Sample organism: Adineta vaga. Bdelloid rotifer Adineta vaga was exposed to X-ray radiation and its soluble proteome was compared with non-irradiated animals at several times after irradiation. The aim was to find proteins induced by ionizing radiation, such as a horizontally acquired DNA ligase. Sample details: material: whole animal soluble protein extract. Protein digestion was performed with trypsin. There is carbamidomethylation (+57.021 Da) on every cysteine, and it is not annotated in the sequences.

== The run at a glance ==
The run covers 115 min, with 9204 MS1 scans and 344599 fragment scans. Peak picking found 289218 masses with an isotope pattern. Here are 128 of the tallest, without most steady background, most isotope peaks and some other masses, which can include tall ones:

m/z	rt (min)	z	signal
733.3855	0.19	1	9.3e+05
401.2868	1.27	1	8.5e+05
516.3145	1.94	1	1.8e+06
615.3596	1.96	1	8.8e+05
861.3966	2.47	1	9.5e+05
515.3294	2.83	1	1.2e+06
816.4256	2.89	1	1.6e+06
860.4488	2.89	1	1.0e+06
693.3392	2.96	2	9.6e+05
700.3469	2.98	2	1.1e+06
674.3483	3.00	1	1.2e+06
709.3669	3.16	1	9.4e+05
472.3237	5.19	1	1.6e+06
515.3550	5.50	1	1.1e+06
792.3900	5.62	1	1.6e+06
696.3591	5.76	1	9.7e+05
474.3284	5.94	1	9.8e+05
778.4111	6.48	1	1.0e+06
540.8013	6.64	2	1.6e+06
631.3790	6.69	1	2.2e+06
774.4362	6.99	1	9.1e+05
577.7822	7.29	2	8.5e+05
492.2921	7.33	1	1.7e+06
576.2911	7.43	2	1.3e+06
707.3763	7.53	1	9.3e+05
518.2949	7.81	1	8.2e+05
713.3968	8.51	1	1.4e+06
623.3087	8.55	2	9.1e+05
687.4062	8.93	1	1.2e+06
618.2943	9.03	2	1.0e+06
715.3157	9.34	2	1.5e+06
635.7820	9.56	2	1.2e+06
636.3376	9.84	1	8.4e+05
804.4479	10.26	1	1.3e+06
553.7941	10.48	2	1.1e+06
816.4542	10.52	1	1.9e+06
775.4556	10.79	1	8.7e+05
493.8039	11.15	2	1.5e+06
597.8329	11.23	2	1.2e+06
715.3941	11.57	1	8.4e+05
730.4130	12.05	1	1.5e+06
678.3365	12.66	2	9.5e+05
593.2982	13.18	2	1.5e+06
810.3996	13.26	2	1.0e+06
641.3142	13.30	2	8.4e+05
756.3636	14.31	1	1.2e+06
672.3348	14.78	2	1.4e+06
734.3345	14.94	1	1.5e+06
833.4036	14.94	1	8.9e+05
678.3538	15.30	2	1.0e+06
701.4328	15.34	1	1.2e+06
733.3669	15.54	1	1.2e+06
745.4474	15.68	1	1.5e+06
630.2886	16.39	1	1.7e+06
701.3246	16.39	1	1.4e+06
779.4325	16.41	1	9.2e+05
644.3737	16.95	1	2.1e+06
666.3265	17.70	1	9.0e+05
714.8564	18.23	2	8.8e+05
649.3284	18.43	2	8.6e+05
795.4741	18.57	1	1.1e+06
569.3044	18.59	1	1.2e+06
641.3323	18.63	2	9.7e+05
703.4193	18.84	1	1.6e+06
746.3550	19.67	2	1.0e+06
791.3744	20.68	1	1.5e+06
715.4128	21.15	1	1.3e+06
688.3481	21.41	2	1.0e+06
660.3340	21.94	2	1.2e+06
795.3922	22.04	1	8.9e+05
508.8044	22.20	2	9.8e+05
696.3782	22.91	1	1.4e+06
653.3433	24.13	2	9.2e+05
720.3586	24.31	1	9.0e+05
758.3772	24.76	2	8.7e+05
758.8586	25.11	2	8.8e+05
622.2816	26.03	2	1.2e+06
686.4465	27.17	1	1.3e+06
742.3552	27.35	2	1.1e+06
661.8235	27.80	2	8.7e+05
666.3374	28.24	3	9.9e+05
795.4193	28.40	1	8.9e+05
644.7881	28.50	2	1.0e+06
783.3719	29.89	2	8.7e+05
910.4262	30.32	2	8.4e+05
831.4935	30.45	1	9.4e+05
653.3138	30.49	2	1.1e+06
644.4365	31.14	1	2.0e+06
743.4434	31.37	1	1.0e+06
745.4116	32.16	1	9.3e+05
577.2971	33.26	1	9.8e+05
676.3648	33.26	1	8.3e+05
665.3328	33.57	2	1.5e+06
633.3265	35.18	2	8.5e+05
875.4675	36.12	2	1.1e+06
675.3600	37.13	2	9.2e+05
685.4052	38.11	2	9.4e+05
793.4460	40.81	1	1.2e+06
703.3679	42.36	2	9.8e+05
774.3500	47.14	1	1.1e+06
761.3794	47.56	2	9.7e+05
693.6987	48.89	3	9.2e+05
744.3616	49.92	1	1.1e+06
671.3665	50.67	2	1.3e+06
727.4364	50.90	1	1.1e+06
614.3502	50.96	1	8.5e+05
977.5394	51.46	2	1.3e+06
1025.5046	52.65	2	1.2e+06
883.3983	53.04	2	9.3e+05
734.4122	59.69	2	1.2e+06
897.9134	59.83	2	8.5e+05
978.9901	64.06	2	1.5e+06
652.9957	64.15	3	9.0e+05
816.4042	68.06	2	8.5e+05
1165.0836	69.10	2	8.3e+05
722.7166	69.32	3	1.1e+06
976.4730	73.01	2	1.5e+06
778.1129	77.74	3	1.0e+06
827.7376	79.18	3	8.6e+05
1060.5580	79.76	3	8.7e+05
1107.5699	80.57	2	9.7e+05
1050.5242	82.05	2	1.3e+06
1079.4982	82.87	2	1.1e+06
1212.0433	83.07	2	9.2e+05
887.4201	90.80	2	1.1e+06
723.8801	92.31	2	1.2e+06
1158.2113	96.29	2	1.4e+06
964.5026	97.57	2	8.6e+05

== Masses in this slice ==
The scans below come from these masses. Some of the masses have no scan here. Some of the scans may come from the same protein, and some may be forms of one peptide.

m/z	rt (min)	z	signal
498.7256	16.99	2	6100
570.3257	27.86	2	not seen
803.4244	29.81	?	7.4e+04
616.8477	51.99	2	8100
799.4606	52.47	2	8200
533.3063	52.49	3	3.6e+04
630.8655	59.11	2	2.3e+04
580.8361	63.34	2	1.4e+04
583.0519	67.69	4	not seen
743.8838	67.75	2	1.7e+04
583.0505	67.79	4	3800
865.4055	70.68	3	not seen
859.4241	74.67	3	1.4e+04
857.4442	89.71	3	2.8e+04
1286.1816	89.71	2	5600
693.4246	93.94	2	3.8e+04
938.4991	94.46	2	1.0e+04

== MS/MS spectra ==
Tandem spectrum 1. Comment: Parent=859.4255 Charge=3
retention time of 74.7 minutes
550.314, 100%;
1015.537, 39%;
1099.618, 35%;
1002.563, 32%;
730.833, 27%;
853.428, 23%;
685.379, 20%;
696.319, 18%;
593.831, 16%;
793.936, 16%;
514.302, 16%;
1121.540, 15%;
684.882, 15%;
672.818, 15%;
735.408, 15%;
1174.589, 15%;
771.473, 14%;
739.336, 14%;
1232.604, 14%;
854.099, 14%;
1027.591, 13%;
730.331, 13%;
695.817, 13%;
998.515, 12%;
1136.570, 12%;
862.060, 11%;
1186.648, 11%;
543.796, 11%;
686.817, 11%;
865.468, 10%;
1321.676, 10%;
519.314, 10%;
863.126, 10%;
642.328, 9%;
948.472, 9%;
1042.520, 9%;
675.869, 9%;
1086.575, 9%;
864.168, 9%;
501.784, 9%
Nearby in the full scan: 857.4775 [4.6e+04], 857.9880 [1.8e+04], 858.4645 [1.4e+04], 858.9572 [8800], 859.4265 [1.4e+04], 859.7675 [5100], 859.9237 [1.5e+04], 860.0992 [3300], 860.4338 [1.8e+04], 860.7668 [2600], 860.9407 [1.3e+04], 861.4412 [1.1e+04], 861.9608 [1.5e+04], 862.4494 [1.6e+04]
Peak identities: 550.314: y10++; 1099.618: y10; 1002.563: y9; 853.428: precursor-H2O+++; 696.319: b12++ 13C; 593.831: y11++; 1121.540: b20++; 739.336: b13++; 730.331: b13-H2O++; 695.817: b12++; 1186.648: y11; 686.817: b12-H2O++; 519.314: y5; 642.328: y12-H2O++; 501.784: y9++
Ranked matches:
1. TDTYVAHITCLDSPPSWLLATSK | about even, 60%
2. anything else | about even, 40%

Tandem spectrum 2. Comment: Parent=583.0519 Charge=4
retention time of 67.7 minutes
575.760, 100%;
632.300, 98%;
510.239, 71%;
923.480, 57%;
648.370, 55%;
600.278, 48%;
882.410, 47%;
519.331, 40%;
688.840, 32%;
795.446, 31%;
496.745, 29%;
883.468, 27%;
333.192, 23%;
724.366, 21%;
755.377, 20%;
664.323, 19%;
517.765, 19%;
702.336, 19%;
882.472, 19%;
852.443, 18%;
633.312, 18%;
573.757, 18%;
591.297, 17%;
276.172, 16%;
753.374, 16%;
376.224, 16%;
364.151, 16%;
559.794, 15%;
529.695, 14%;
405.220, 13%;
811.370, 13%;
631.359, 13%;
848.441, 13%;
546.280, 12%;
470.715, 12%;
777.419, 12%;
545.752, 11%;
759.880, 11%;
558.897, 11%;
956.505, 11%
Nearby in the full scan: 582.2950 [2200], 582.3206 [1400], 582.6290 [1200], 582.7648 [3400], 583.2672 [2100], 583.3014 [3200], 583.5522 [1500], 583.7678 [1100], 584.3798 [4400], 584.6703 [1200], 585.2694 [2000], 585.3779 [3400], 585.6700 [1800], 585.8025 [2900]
Peak identities: 575.760: b10++; 632.300: b11++; 510.239: b9++; 648.370: y5; 600.278: b5; 882.410: b8; 519.331: y4; 688.840: b12++; 795.446: y6; 724.366: b13++; 664.323: internal PNAHML; 882.472: y7; 276.172: internal FK; 364.151: internal SFE; 811.370: b7; 777.419: y6-H2O
Ranked matches:
1. HFTVDPNAHMLIASFEFKPK | almost certain, 99%

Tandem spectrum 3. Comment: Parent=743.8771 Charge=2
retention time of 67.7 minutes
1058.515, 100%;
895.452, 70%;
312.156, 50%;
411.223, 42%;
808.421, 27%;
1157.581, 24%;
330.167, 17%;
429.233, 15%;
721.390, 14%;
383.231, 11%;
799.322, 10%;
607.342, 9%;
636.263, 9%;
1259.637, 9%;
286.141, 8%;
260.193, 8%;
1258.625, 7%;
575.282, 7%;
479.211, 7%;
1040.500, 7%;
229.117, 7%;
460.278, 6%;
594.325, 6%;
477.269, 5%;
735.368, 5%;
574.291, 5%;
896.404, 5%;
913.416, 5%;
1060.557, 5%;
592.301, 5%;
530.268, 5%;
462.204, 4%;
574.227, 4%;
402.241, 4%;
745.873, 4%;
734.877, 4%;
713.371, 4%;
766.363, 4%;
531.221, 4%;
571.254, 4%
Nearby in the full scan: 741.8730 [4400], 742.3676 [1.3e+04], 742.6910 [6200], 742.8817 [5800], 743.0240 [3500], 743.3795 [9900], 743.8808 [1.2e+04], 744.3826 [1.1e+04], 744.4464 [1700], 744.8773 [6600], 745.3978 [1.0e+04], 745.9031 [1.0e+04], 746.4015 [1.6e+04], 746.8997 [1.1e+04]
Peak identities: 1058.515: y9; 895.452: y8; 312.156: b3-H2O; 411.223: b4-H2O; 808.421: y7; 1157.581: y10; 330.167: b3; 429.233: b4; 721.390: y6; 607.342: y5; 1259.637: y11 13C; 260.193: y2; 1258.625: y11; 1040.500: y9-H2O; 229.117: b2; 460.278: y4; 477.269: internal LTVY; 735.368: precursor-NH3++; 574.291: b5-H2O; 592.301: b5; 734.877: precursor-H2O++; 766.363: b7
Ranked matches:
1. DLTVYSSNFAELK | almost certain, 99%

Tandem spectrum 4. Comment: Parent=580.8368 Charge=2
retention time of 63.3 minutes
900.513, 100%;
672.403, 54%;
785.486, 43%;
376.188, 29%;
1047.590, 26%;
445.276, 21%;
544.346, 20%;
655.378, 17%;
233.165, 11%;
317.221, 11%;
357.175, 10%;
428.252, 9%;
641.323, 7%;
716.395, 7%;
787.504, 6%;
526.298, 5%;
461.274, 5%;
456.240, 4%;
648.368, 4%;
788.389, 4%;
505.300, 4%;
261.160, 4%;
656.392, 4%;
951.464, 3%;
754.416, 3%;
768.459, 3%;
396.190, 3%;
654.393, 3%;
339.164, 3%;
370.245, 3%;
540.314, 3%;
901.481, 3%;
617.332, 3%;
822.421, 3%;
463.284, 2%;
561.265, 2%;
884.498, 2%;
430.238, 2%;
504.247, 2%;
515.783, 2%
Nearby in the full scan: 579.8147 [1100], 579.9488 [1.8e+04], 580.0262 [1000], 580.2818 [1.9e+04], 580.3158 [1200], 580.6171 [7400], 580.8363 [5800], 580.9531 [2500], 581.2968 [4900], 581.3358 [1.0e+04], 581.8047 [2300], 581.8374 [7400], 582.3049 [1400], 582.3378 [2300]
Peak identities: 900.513: y8; 672.403: y6; 785.486: y7; 376.188: b3; 1047.590: y9; 445.276: y4; 544.346: y5; 655.378: y6-NH3; 233.165: a2; 317.221: y3; 357.175: internal DIQ; 428.252: y4-NH3; 716.395: b6; 261.160: b2; 768.459: y7-NH3; 901.481: b8; 617.332: b5; 504.247: internal FDIQ; 515.783: y9-NH3++
Ranked matches:
1. LFDIQVQGIK | almost certain, 99%

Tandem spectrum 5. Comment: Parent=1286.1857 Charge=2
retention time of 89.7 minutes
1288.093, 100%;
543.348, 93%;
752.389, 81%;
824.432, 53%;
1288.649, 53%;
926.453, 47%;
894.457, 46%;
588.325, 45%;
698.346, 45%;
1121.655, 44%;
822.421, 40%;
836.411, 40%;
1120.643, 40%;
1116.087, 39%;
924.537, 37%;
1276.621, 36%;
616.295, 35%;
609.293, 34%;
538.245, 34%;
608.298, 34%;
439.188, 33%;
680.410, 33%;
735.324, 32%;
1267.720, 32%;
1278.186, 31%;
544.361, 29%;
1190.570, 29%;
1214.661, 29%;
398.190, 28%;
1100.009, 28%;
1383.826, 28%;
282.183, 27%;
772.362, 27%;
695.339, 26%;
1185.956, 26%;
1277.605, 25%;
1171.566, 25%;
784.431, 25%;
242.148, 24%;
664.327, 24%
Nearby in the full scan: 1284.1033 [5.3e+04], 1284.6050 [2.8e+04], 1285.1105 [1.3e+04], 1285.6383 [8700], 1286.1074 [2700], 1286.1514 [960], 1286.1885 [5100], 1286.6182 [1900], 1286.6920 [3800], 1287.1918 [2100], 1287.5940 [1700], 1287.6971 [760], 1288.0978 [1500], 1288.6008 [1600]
Peak identities: 926.453: b8; 698.346: b6; 1190.570: b10
Ranked matches:
1. VQIDNQLDYTMFPVVLHPIISK via the M+1 peak | less likely, 15%
2. QM[+15.9949]LAKSLLRPHYTSTLVNSHMK | less likely, 15%
3. anything else | more likely than not, 70%
Another sequence also explains some of the peaks.

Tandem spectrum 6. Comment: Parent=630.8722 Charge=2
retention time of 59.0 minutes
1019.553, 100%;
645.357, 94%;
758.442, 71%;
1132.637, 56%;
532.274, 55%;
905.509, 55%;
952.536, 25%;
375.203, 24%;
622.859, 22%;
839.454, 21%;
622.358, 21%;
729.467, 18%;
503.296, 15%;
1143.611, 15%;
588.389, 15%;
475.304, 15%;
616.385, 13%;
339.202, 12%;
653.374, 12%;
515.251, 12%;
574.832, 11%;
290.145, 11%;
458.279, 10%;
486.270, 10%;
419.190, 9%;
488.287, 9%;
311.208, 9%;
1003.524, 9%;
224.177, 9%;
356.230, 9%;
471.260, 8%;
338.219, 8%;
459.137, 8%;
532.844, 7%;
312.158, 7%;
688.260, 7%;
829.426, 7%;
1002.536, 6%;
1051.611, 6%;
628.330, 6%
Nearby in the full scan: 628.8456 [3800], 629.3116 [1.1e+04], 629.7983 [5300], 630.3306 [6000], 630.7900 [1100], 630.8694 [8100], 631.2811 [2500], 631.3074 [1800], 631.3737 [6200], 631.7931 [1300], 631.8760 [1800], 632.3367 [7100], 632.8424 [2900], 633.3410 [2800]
Peak identities: no ion series assigned
Ranked matches: unidentified

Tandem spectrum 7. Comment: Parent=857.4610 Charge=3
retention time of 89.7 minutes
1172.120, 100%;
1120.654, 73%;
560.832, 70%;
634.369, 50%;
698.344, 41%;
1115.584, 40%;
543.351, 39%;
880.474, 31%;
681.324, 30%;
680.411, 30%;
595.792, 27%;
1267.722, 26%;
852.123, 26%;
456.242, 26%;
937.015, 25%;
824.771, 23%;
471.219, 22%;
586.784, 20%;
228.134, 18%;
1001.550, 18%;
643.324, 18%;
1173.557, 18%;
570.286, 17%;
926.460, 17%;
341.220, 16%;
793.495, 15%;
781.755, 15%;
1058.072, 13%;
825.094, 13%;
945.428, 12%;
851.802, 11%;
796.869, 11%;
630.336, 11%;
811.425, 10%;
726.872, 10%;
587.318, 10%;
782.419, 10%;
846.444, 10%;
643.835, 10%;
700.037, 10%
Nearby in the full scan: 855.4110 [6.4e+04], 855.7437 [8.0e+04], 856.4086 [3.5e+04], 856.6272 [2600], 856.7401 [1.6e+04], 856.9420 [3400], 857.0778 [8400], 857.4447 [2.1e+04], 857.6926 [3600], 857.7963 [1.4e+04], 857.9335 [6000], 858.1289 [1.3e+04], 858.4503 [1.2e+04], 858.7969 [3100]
Peak identities: 1172.120: y20++; 698.344: b6; 1115.584: y19++; 880.474: y15++; 681.324: b6-NH3; 456.242: b4; 937.015: y16++; 471.219: internal QIDN; 228.134: b2; 1173.557: b10-NH3; 570.286: b5; 926.460: b8; 341.220: b3; 1058.072: y18++; 811.425: b7
Ranked matches:
1. VQIDNQLDYTMFPVVLHPIISK | highly likely, 90%

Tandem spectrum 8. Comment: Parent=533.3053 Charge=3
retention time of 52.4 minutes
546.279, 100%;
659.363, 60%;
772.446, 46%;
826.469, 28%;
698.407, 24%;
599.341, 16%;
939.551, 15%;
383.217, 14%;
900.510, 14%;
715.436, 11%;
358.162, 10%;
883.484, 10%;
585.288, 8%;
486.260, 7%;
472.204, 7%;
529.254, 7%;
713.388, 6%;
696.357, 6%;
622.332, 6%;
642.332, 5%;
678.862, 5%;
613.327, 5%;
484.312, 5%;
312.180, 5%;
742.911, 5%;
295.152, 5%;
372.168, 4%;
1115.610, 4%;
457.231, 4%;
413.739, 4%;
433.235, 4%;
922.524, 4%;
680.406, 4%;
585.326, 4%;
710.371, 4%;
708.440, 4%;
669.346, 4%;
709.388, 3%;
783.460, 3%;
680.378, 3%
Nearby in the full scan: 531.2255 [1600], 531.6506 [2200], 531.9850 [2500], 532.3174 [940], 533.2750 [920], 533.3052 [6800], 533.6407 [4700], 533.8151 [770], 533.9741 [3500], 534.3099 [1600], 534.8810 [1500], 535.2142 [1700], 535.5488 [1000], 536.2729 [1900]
Peak identities: 546.279: y4; 659.363: y5; 772.446: y6; 826.469: b7; 698.407: b6; 599.341: b5; 939.551: b8; 383.217: y3; 900.510: y7; 358.162: internal LT[+27.9949]D; 883.484: y7-NH3; 486.260: internal KLT[+27.9949]D; 472.204: internal T[+27.9949]DVQ; 529.254: y4-NH3; 622.332: y10++; 642.332: y5-NH3; 678.862: y11++; 613.327: y10-H2O++; 484.312: b4; 312.180: y2; 742.911: y12++; 295.152: y2-NH3; 372.168: internal YAH; 457.231: internal LT[+27.9949]DV; 413.739: b7++; 922.524: b8-NH3; 680.406: b6-H2O
Ranked matches:
1. LKLT[+27.9949]DVQLIYAHR | highly likely, 90%

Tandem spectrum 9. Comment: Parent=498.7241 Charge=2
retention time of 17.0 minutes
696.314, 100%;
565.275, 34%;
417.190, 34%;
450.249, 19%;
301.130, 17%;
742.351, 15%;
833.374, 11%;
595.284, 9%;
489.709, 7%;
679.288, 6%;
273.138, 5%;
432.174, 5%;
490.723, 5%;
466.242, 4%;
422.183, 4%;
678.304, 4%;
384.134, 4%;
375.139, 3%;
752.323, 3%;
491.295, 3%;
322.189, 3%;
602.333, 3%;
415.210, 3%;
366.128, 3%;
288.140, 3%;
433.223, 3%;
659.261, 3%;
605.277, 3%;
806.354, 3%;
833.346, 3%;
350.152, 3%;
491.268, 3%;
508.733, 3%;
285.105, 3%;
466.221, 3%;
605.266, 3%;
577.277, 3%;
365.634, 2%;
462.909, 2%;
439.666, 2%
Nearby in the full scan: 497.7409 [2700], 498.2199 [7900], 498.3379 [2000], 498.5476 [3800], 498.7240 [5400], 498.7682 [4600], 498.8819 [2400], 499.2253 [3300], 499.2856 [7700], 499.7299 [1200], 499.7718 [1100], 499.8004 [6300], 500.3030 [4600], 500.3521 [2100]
Peak identities: 696.314: y5; 565.275: y4; 417.190: y6++; 450.249: y3; 301.130: b2; 833.374: y6; 679.288: y5-NH3; 273.138: a2; 432.174: b3; 678.304: y5-H2O; 384.134: internal HMD; 322.189: y2; 433.223: y3-NH3
Ranked matches:
1. YHMDQFR | almost certain, 99%

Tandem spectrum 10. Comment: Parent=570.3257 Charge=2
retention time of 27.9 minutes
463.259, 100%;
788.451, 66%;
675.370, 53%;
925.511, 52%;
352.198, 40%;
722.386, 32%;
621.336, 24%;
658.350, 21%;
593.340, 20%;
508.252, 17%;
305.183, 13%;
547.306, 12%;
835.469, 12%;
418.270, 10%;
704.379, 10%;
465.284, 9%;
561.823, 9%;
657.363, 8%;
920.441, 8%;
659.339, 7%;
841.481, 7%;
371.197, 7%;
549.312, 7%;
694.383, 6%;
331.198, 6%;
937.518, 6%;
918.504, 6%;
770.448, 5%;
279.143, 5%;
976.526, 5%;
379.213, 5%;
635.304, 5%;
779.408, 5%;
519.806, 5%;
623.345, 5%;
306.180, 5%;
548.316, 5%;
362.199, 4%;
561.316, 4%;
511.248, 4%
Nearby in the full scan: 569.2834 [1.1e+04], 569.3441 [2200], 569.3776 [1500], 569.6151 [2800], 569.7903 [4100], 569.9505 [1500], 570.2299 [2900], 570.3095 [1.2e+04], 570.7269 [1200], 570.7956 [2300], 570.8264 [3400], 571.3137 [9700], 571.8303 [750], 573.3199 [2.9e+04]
Peak identities: 463.259: y8++; 788.451: y7; 675.370: y6; 925.511: y8; 352.198: b3; 722.386: b6; 658.350: y6-NH3; 593.340: b5; 508.252: internal HLQE; 305.183: y3; 547.306: y5; 835.469: b7; 418.270: y4; 704.379: b6-H2O; 465.284: b4; 657.363: y6-H2O; 918.504: b8-H2O; 770.448: y7-H2O; 976.526: b9-NH3; 519.806: y9++; 561.316: precursor-H2O++
Ranked matches:
1. TIHLQELTGK | almost certain, 99%

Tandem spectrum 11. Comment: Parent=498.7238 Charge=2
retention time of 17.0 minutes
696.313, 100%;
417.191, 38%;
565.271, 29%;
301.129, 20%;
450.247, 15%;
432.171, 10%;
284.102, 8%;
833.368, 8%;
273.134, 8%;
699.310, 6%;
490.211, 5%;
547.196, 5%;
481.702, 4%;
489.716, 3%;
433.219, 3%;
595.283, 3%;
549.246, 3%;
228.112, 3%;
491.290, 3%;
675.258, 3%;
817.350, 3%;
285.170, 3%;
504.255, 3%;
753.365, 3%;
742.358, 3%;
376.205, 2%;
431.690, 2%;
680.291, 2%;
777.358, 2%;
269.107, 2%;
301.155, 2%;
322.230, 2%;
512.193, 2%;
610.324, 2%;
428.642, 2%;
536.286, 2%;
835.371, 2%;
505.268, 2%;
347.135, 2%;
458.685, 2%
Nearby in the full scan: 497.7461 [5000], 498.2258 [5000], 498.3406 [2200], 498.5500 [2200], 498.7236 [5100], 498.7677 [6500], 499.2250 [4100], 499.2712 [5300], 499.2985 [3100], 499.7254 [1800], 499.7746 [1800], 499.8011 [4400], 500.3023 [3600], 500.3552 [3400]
Same precursor as scan 9 and at about the same time. Recurring here: that scan's b2, b3, y3, y4, y5, y6 and y6++.
Peak identities: 696.313: y5; 417.191: y6++; 565.271: y4; 301.129: b2; 450.247: y3; 432.171: b3; 833.368: y6; 273.134: a2; 490.211: precursor-NH3++; 547.196: b4; 489.716: precursor-H2O++; 433.219: y3-NH3; 675.258: b5; 269.107: internal HM; 512.193: internal HMDQ
Ranked matches:
1. YHMDQFR | almost certain, 99%

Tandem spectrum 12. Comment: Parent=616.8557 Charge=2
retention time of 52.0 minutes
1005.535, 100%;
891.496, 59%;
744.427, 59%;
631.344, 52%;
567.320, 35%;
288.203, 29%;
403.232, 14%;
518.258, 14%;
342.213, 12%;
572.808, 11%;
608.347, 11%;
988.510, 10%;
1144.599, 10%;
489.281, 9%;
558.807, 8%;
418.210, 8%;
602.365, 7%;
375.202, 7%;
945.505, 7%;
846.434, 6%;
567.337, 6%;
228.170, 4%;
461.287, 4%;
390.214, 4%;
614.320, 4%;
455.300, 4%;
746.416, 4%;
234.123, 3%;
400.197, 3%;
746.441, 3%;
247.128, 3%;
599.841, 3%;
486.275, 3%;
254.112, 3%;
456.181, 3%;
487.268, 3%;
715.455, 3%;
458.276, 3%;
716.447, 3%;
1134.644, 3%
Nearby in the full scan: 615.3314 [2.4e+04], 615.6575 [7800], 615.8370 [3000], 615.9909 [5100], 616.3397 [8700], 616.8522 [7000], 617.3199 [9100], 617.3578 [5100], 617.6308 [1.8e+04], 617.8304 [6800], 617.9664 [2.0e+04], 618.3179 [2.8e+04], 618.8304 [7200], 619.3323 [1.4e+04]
Peak identities: 1005.535: y8; 891.496: y7; 744.427: y6; 631.344: y5; 567.320: y9++; 288.203: y2; 403.232: y3; 518.258: y4; 342.213: b3; 608.347: precursor-NH3++; 988.510: y8-NH3; 489.281: b4; 558.807: y9-NH3++; 602.365: b5; 375.202: internal NFL; 945.505: b8; 228.170: b2; 461.287: a4; 390.214: internal KNF; 614.320: y5-NH3; 715.455: b6
Ranked matches:
1. VKNFLLDDLR | almost certain, 99%

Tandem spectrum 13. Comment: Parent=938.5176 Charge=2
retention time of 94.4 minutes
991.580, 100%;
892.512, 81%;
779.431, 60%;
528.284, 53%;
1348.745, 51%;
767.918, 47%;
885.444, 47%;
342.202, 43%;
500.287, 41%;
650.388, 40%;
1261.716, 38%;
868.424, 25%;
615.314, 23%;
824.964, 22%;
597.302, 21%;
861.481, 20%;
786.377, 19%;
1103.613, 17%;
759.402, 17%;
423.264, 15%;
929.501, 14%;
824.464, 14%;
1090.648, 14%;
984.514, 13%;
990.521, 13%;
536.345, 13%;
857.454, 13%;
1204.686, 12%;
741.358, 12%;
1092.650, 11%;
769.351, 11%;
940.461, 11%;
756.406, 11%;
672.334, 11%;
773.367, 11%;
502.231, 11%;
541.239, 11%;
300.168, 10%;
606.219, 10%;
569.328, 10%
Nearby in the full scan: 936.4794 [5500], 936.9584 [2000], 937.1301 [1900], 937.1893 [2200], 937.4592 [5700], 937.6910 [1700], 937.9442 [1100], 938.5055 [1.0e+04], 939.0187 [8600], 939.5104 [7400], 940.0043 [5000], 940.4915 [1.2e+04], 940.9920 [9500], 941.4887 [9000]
Peak identities: 991.580: y8; 892.512: y7; 779.431: y6; 528.284: b4; 1348.745: y12; 767.918: y13++; 885.444: b8; 342.202: b3; 500.287: a4; 650.388: y5; 1261.716: y11; 868.424: b8-NH3; 615.314: b5; 824.964: y14++ 13C; 597.302: b5-H2O; 786.377: b7; 759.402: y13-NH3++; 423.264: y3; 929.501: precursor-H2O++; 824.464: y14++; 1090.648: y9; 984.514: b9; 536.345: y4; 857.454: a8; 1204.686: y10; 769.351: b7-NH3; 672.334: b6; 502.231: internal DLWS; 300.168: internal LW
Ranked matches:
1. IDLWSGNVVLENLYLK | almost certain, 99%

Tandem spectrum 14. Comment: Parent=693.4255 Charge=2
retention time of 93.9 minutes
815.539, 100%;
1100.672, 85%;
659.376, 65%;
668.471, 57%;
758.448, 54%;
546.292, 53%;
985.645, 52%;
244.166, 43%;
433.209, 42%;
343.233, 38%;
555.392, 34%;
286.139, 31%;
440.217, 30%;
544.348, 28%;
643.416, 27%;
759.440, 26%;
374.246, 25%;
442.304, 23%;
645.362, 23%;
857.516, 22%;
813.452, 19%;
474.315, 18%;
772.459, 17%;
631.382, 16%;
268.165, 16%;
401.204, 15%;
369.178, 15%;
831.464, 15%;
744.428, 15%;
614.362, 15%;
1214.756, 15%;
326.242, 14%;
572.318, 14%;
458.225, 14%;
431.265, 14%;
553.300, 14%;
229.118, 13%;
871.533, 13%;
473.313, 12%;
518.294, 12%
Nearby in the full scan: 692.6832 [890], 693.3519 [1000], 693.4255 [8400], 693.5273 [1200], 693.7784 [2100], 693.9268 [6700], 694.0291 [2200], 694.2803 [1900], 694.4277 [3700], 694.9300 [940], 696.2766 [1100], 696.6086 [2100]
Peak identities: 815.539: y7; 1100.672: y10; 668.471: y6; 985.645: y9; 244.166: y2; 433.209: internal DGLF; 343.233: y3; 555.392: y5; 286.139: internal IDG; 440.217: b5-H2O; 374.246: internal LFL; 442.304: y4; 813.452: b8-H2O; 268.165: b3-H2O; 401.204: b4; 831.464: b8; 326.242: internal LLV; 458.225: b5; 431.265: internal GLFL; 553.300: b6-H2O; 229.118: internal ID; 473.313: internal FLLV
Ranked matches:
1. ATIDGLFLLVVPK | almost certain, 99%

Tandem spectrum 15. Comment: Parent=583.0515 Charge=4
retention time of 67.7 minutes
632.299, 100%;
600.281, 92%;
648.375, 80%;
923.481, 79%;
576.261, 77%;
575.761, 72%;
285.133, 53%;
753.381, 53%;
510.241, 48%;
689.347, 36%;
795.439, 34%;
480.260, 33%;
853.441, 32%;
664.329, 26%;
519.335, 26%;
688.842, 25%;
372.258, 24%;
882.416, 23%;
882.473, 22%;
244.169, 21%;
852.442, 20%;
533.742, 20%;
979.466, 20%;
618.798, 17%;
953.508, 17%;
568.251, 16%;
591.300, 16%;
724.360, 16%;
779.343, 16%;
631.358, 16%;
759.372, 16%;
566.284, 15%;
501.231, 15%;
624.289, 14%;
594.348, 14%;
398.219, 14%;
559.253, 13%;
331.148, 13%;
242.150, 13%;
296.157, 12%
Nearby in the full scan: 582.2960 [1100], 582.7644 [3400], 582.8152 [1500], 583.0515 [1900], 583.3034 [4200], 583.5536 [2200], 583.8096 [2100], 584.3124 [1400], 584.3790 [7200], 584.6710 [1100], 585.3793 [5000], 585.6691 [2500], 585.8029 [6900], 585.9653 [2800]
Same precursor as scan 2 and at about the same time. Shared peaks include scan 2's b10++, b11++, b12++, b13++, y4, y5, y6 and y7.
Peak identities: 632.299: b11++; 600.281: b5; 648.375: y5; 576.261: b10++ 13C; 575.761: b10++; 285.133: b2; 510.241: b9++; 689.347: b12++ 13C; 795.439: y6; 519.335: y4; 688.842: b12++; 372.258: y3; 882.416: b8; 882.473: y7; 244.169: y2; 979.466: b17++; 953.508: y8; 724.360: b13++; 759.372: b14-NH3++; 501.231: b9-H2O++; 398.219: y6++
Ranked matches:
1. HFTVDPNAHMLIASFEFKPK | almost certain, 99%

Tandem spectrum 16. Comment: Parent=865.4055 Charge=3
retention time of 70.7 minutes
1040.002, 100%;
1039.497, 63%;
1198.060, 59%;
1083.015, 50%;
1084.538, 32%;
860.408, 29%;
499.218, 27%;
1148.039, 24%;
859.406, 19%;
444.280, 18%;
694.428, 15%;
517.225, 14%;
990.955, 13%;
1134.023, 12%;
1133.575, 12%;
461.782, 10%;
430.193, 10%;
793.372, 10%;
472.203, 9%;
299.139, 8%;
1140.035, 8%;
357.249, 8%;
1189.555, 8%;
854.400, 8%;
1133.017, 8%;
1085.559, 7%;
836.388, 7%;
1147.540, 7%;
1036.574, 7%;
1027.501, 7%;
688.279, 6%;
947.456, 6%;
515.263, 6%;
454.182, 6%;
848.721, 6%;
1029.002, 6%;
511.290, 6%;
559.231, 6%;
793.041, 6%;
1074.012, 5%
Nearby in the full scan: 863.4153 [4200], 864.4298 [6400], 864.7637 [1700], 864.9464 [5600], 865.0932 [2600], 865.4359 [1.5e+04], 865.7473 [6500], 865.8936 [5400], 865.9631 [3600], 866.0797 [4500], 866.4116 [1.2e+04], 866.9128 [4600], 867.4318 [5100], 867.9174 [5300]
Peak identities: no ion series assigned
Ranked matches: no peptide assigned

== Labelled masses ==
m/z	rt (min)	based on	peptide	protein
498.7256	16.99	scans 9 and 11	YHMDQFR	a variant or close relative of Vacuolar protein sorting-associated protein 13 (A0A814TJJ6)
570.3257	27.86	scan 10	TIHLQELTGK	a variant or close relative of Vacuolar protein sorting-associated protein 13 (A0A814TJJ6)
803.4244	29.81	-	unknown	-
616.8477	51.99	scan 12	VKNFLLDDLR	a variant or close relative of Vacuolar protein sorting-associated protein 13 (A0A814TJJ6)
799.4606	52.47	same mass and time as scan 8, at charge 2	LKLT[+27.9949]DVQLIYAHR	a variant or close relative of Vacuolar protein sorting-associated protein 13 (A0A814TJJ6)
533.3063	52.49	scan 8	LKLT[+27.9949]DVQLIYAHR	a variant or close relative of Vacuolar protein sorting-associated protein 13 (A0A814TJJ6)
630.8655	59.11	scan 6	unknown	-
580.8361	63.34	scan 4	LFDIQVQGIK	a variant or close relative of Vacuolar protein sorting-associated protein 13 (A0A814TJJ6)
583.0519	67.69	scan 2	HFTVDPNAHMLIASFEFKPK	a variant or close relative of Vacuolar protein sorting-associated protein 13 (A0A814TJJ6)
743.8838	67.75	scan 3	DLTVYSSNFAELK	a variant or close relative of Vacuolar protein sorting-associated protein 13 (A0A814TJJ6)
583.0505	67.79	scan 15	HFTVDPNAHMLIASFEFKPK	a variant or close relative of Vacuolar protein sorting-associated protein 13 (A0A814TJJ6)
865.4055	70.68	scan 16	unknown	-
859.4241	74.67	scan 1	TDTYVAHITCLDSPPSWLLATSK (uncertain)	a variant or close relative of Vacuolar protein sorting-associated protein 13 (A0A814TJJ6), if the peptide is right
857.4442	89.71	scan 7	VQIDNQLDYTMFPVVLHPIISK	a variant or close relative of Vacuolar protein sorting-associated protein 13 (A0A814TJJ6)
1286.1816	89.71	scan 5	VQIDNQLDYTMFPVVLHPIISK via the M+1 peak (only a guess)	a variant or close relative of Vacuolar protein sorting-associated protein 13 (A0A814TJJ6), if the peptide is right
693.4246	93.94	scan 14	ATIDGLFLLVVPK	a variant or close relative of Vacuolar protein sorting-associated protein 13 (A0A814TJJ6)
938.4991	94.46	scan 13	IDLWSGNVVLENLYLK	a variant or close relative of Vacuolar protein sorting-associated protein 13 (A0A814TJJ6)

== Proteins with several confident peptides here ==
- Scans 2, 3, 4, 7, 8, 9, 10, 11, 12, 13, 14 and 15: 10 peptides of Vacuolar protein sorting-associated protein 13 (BJG266_LOCUS24614, A0A814TJJ6, Adineta steineri) or of its close relatives. Scans 1 and 5 may belong here too.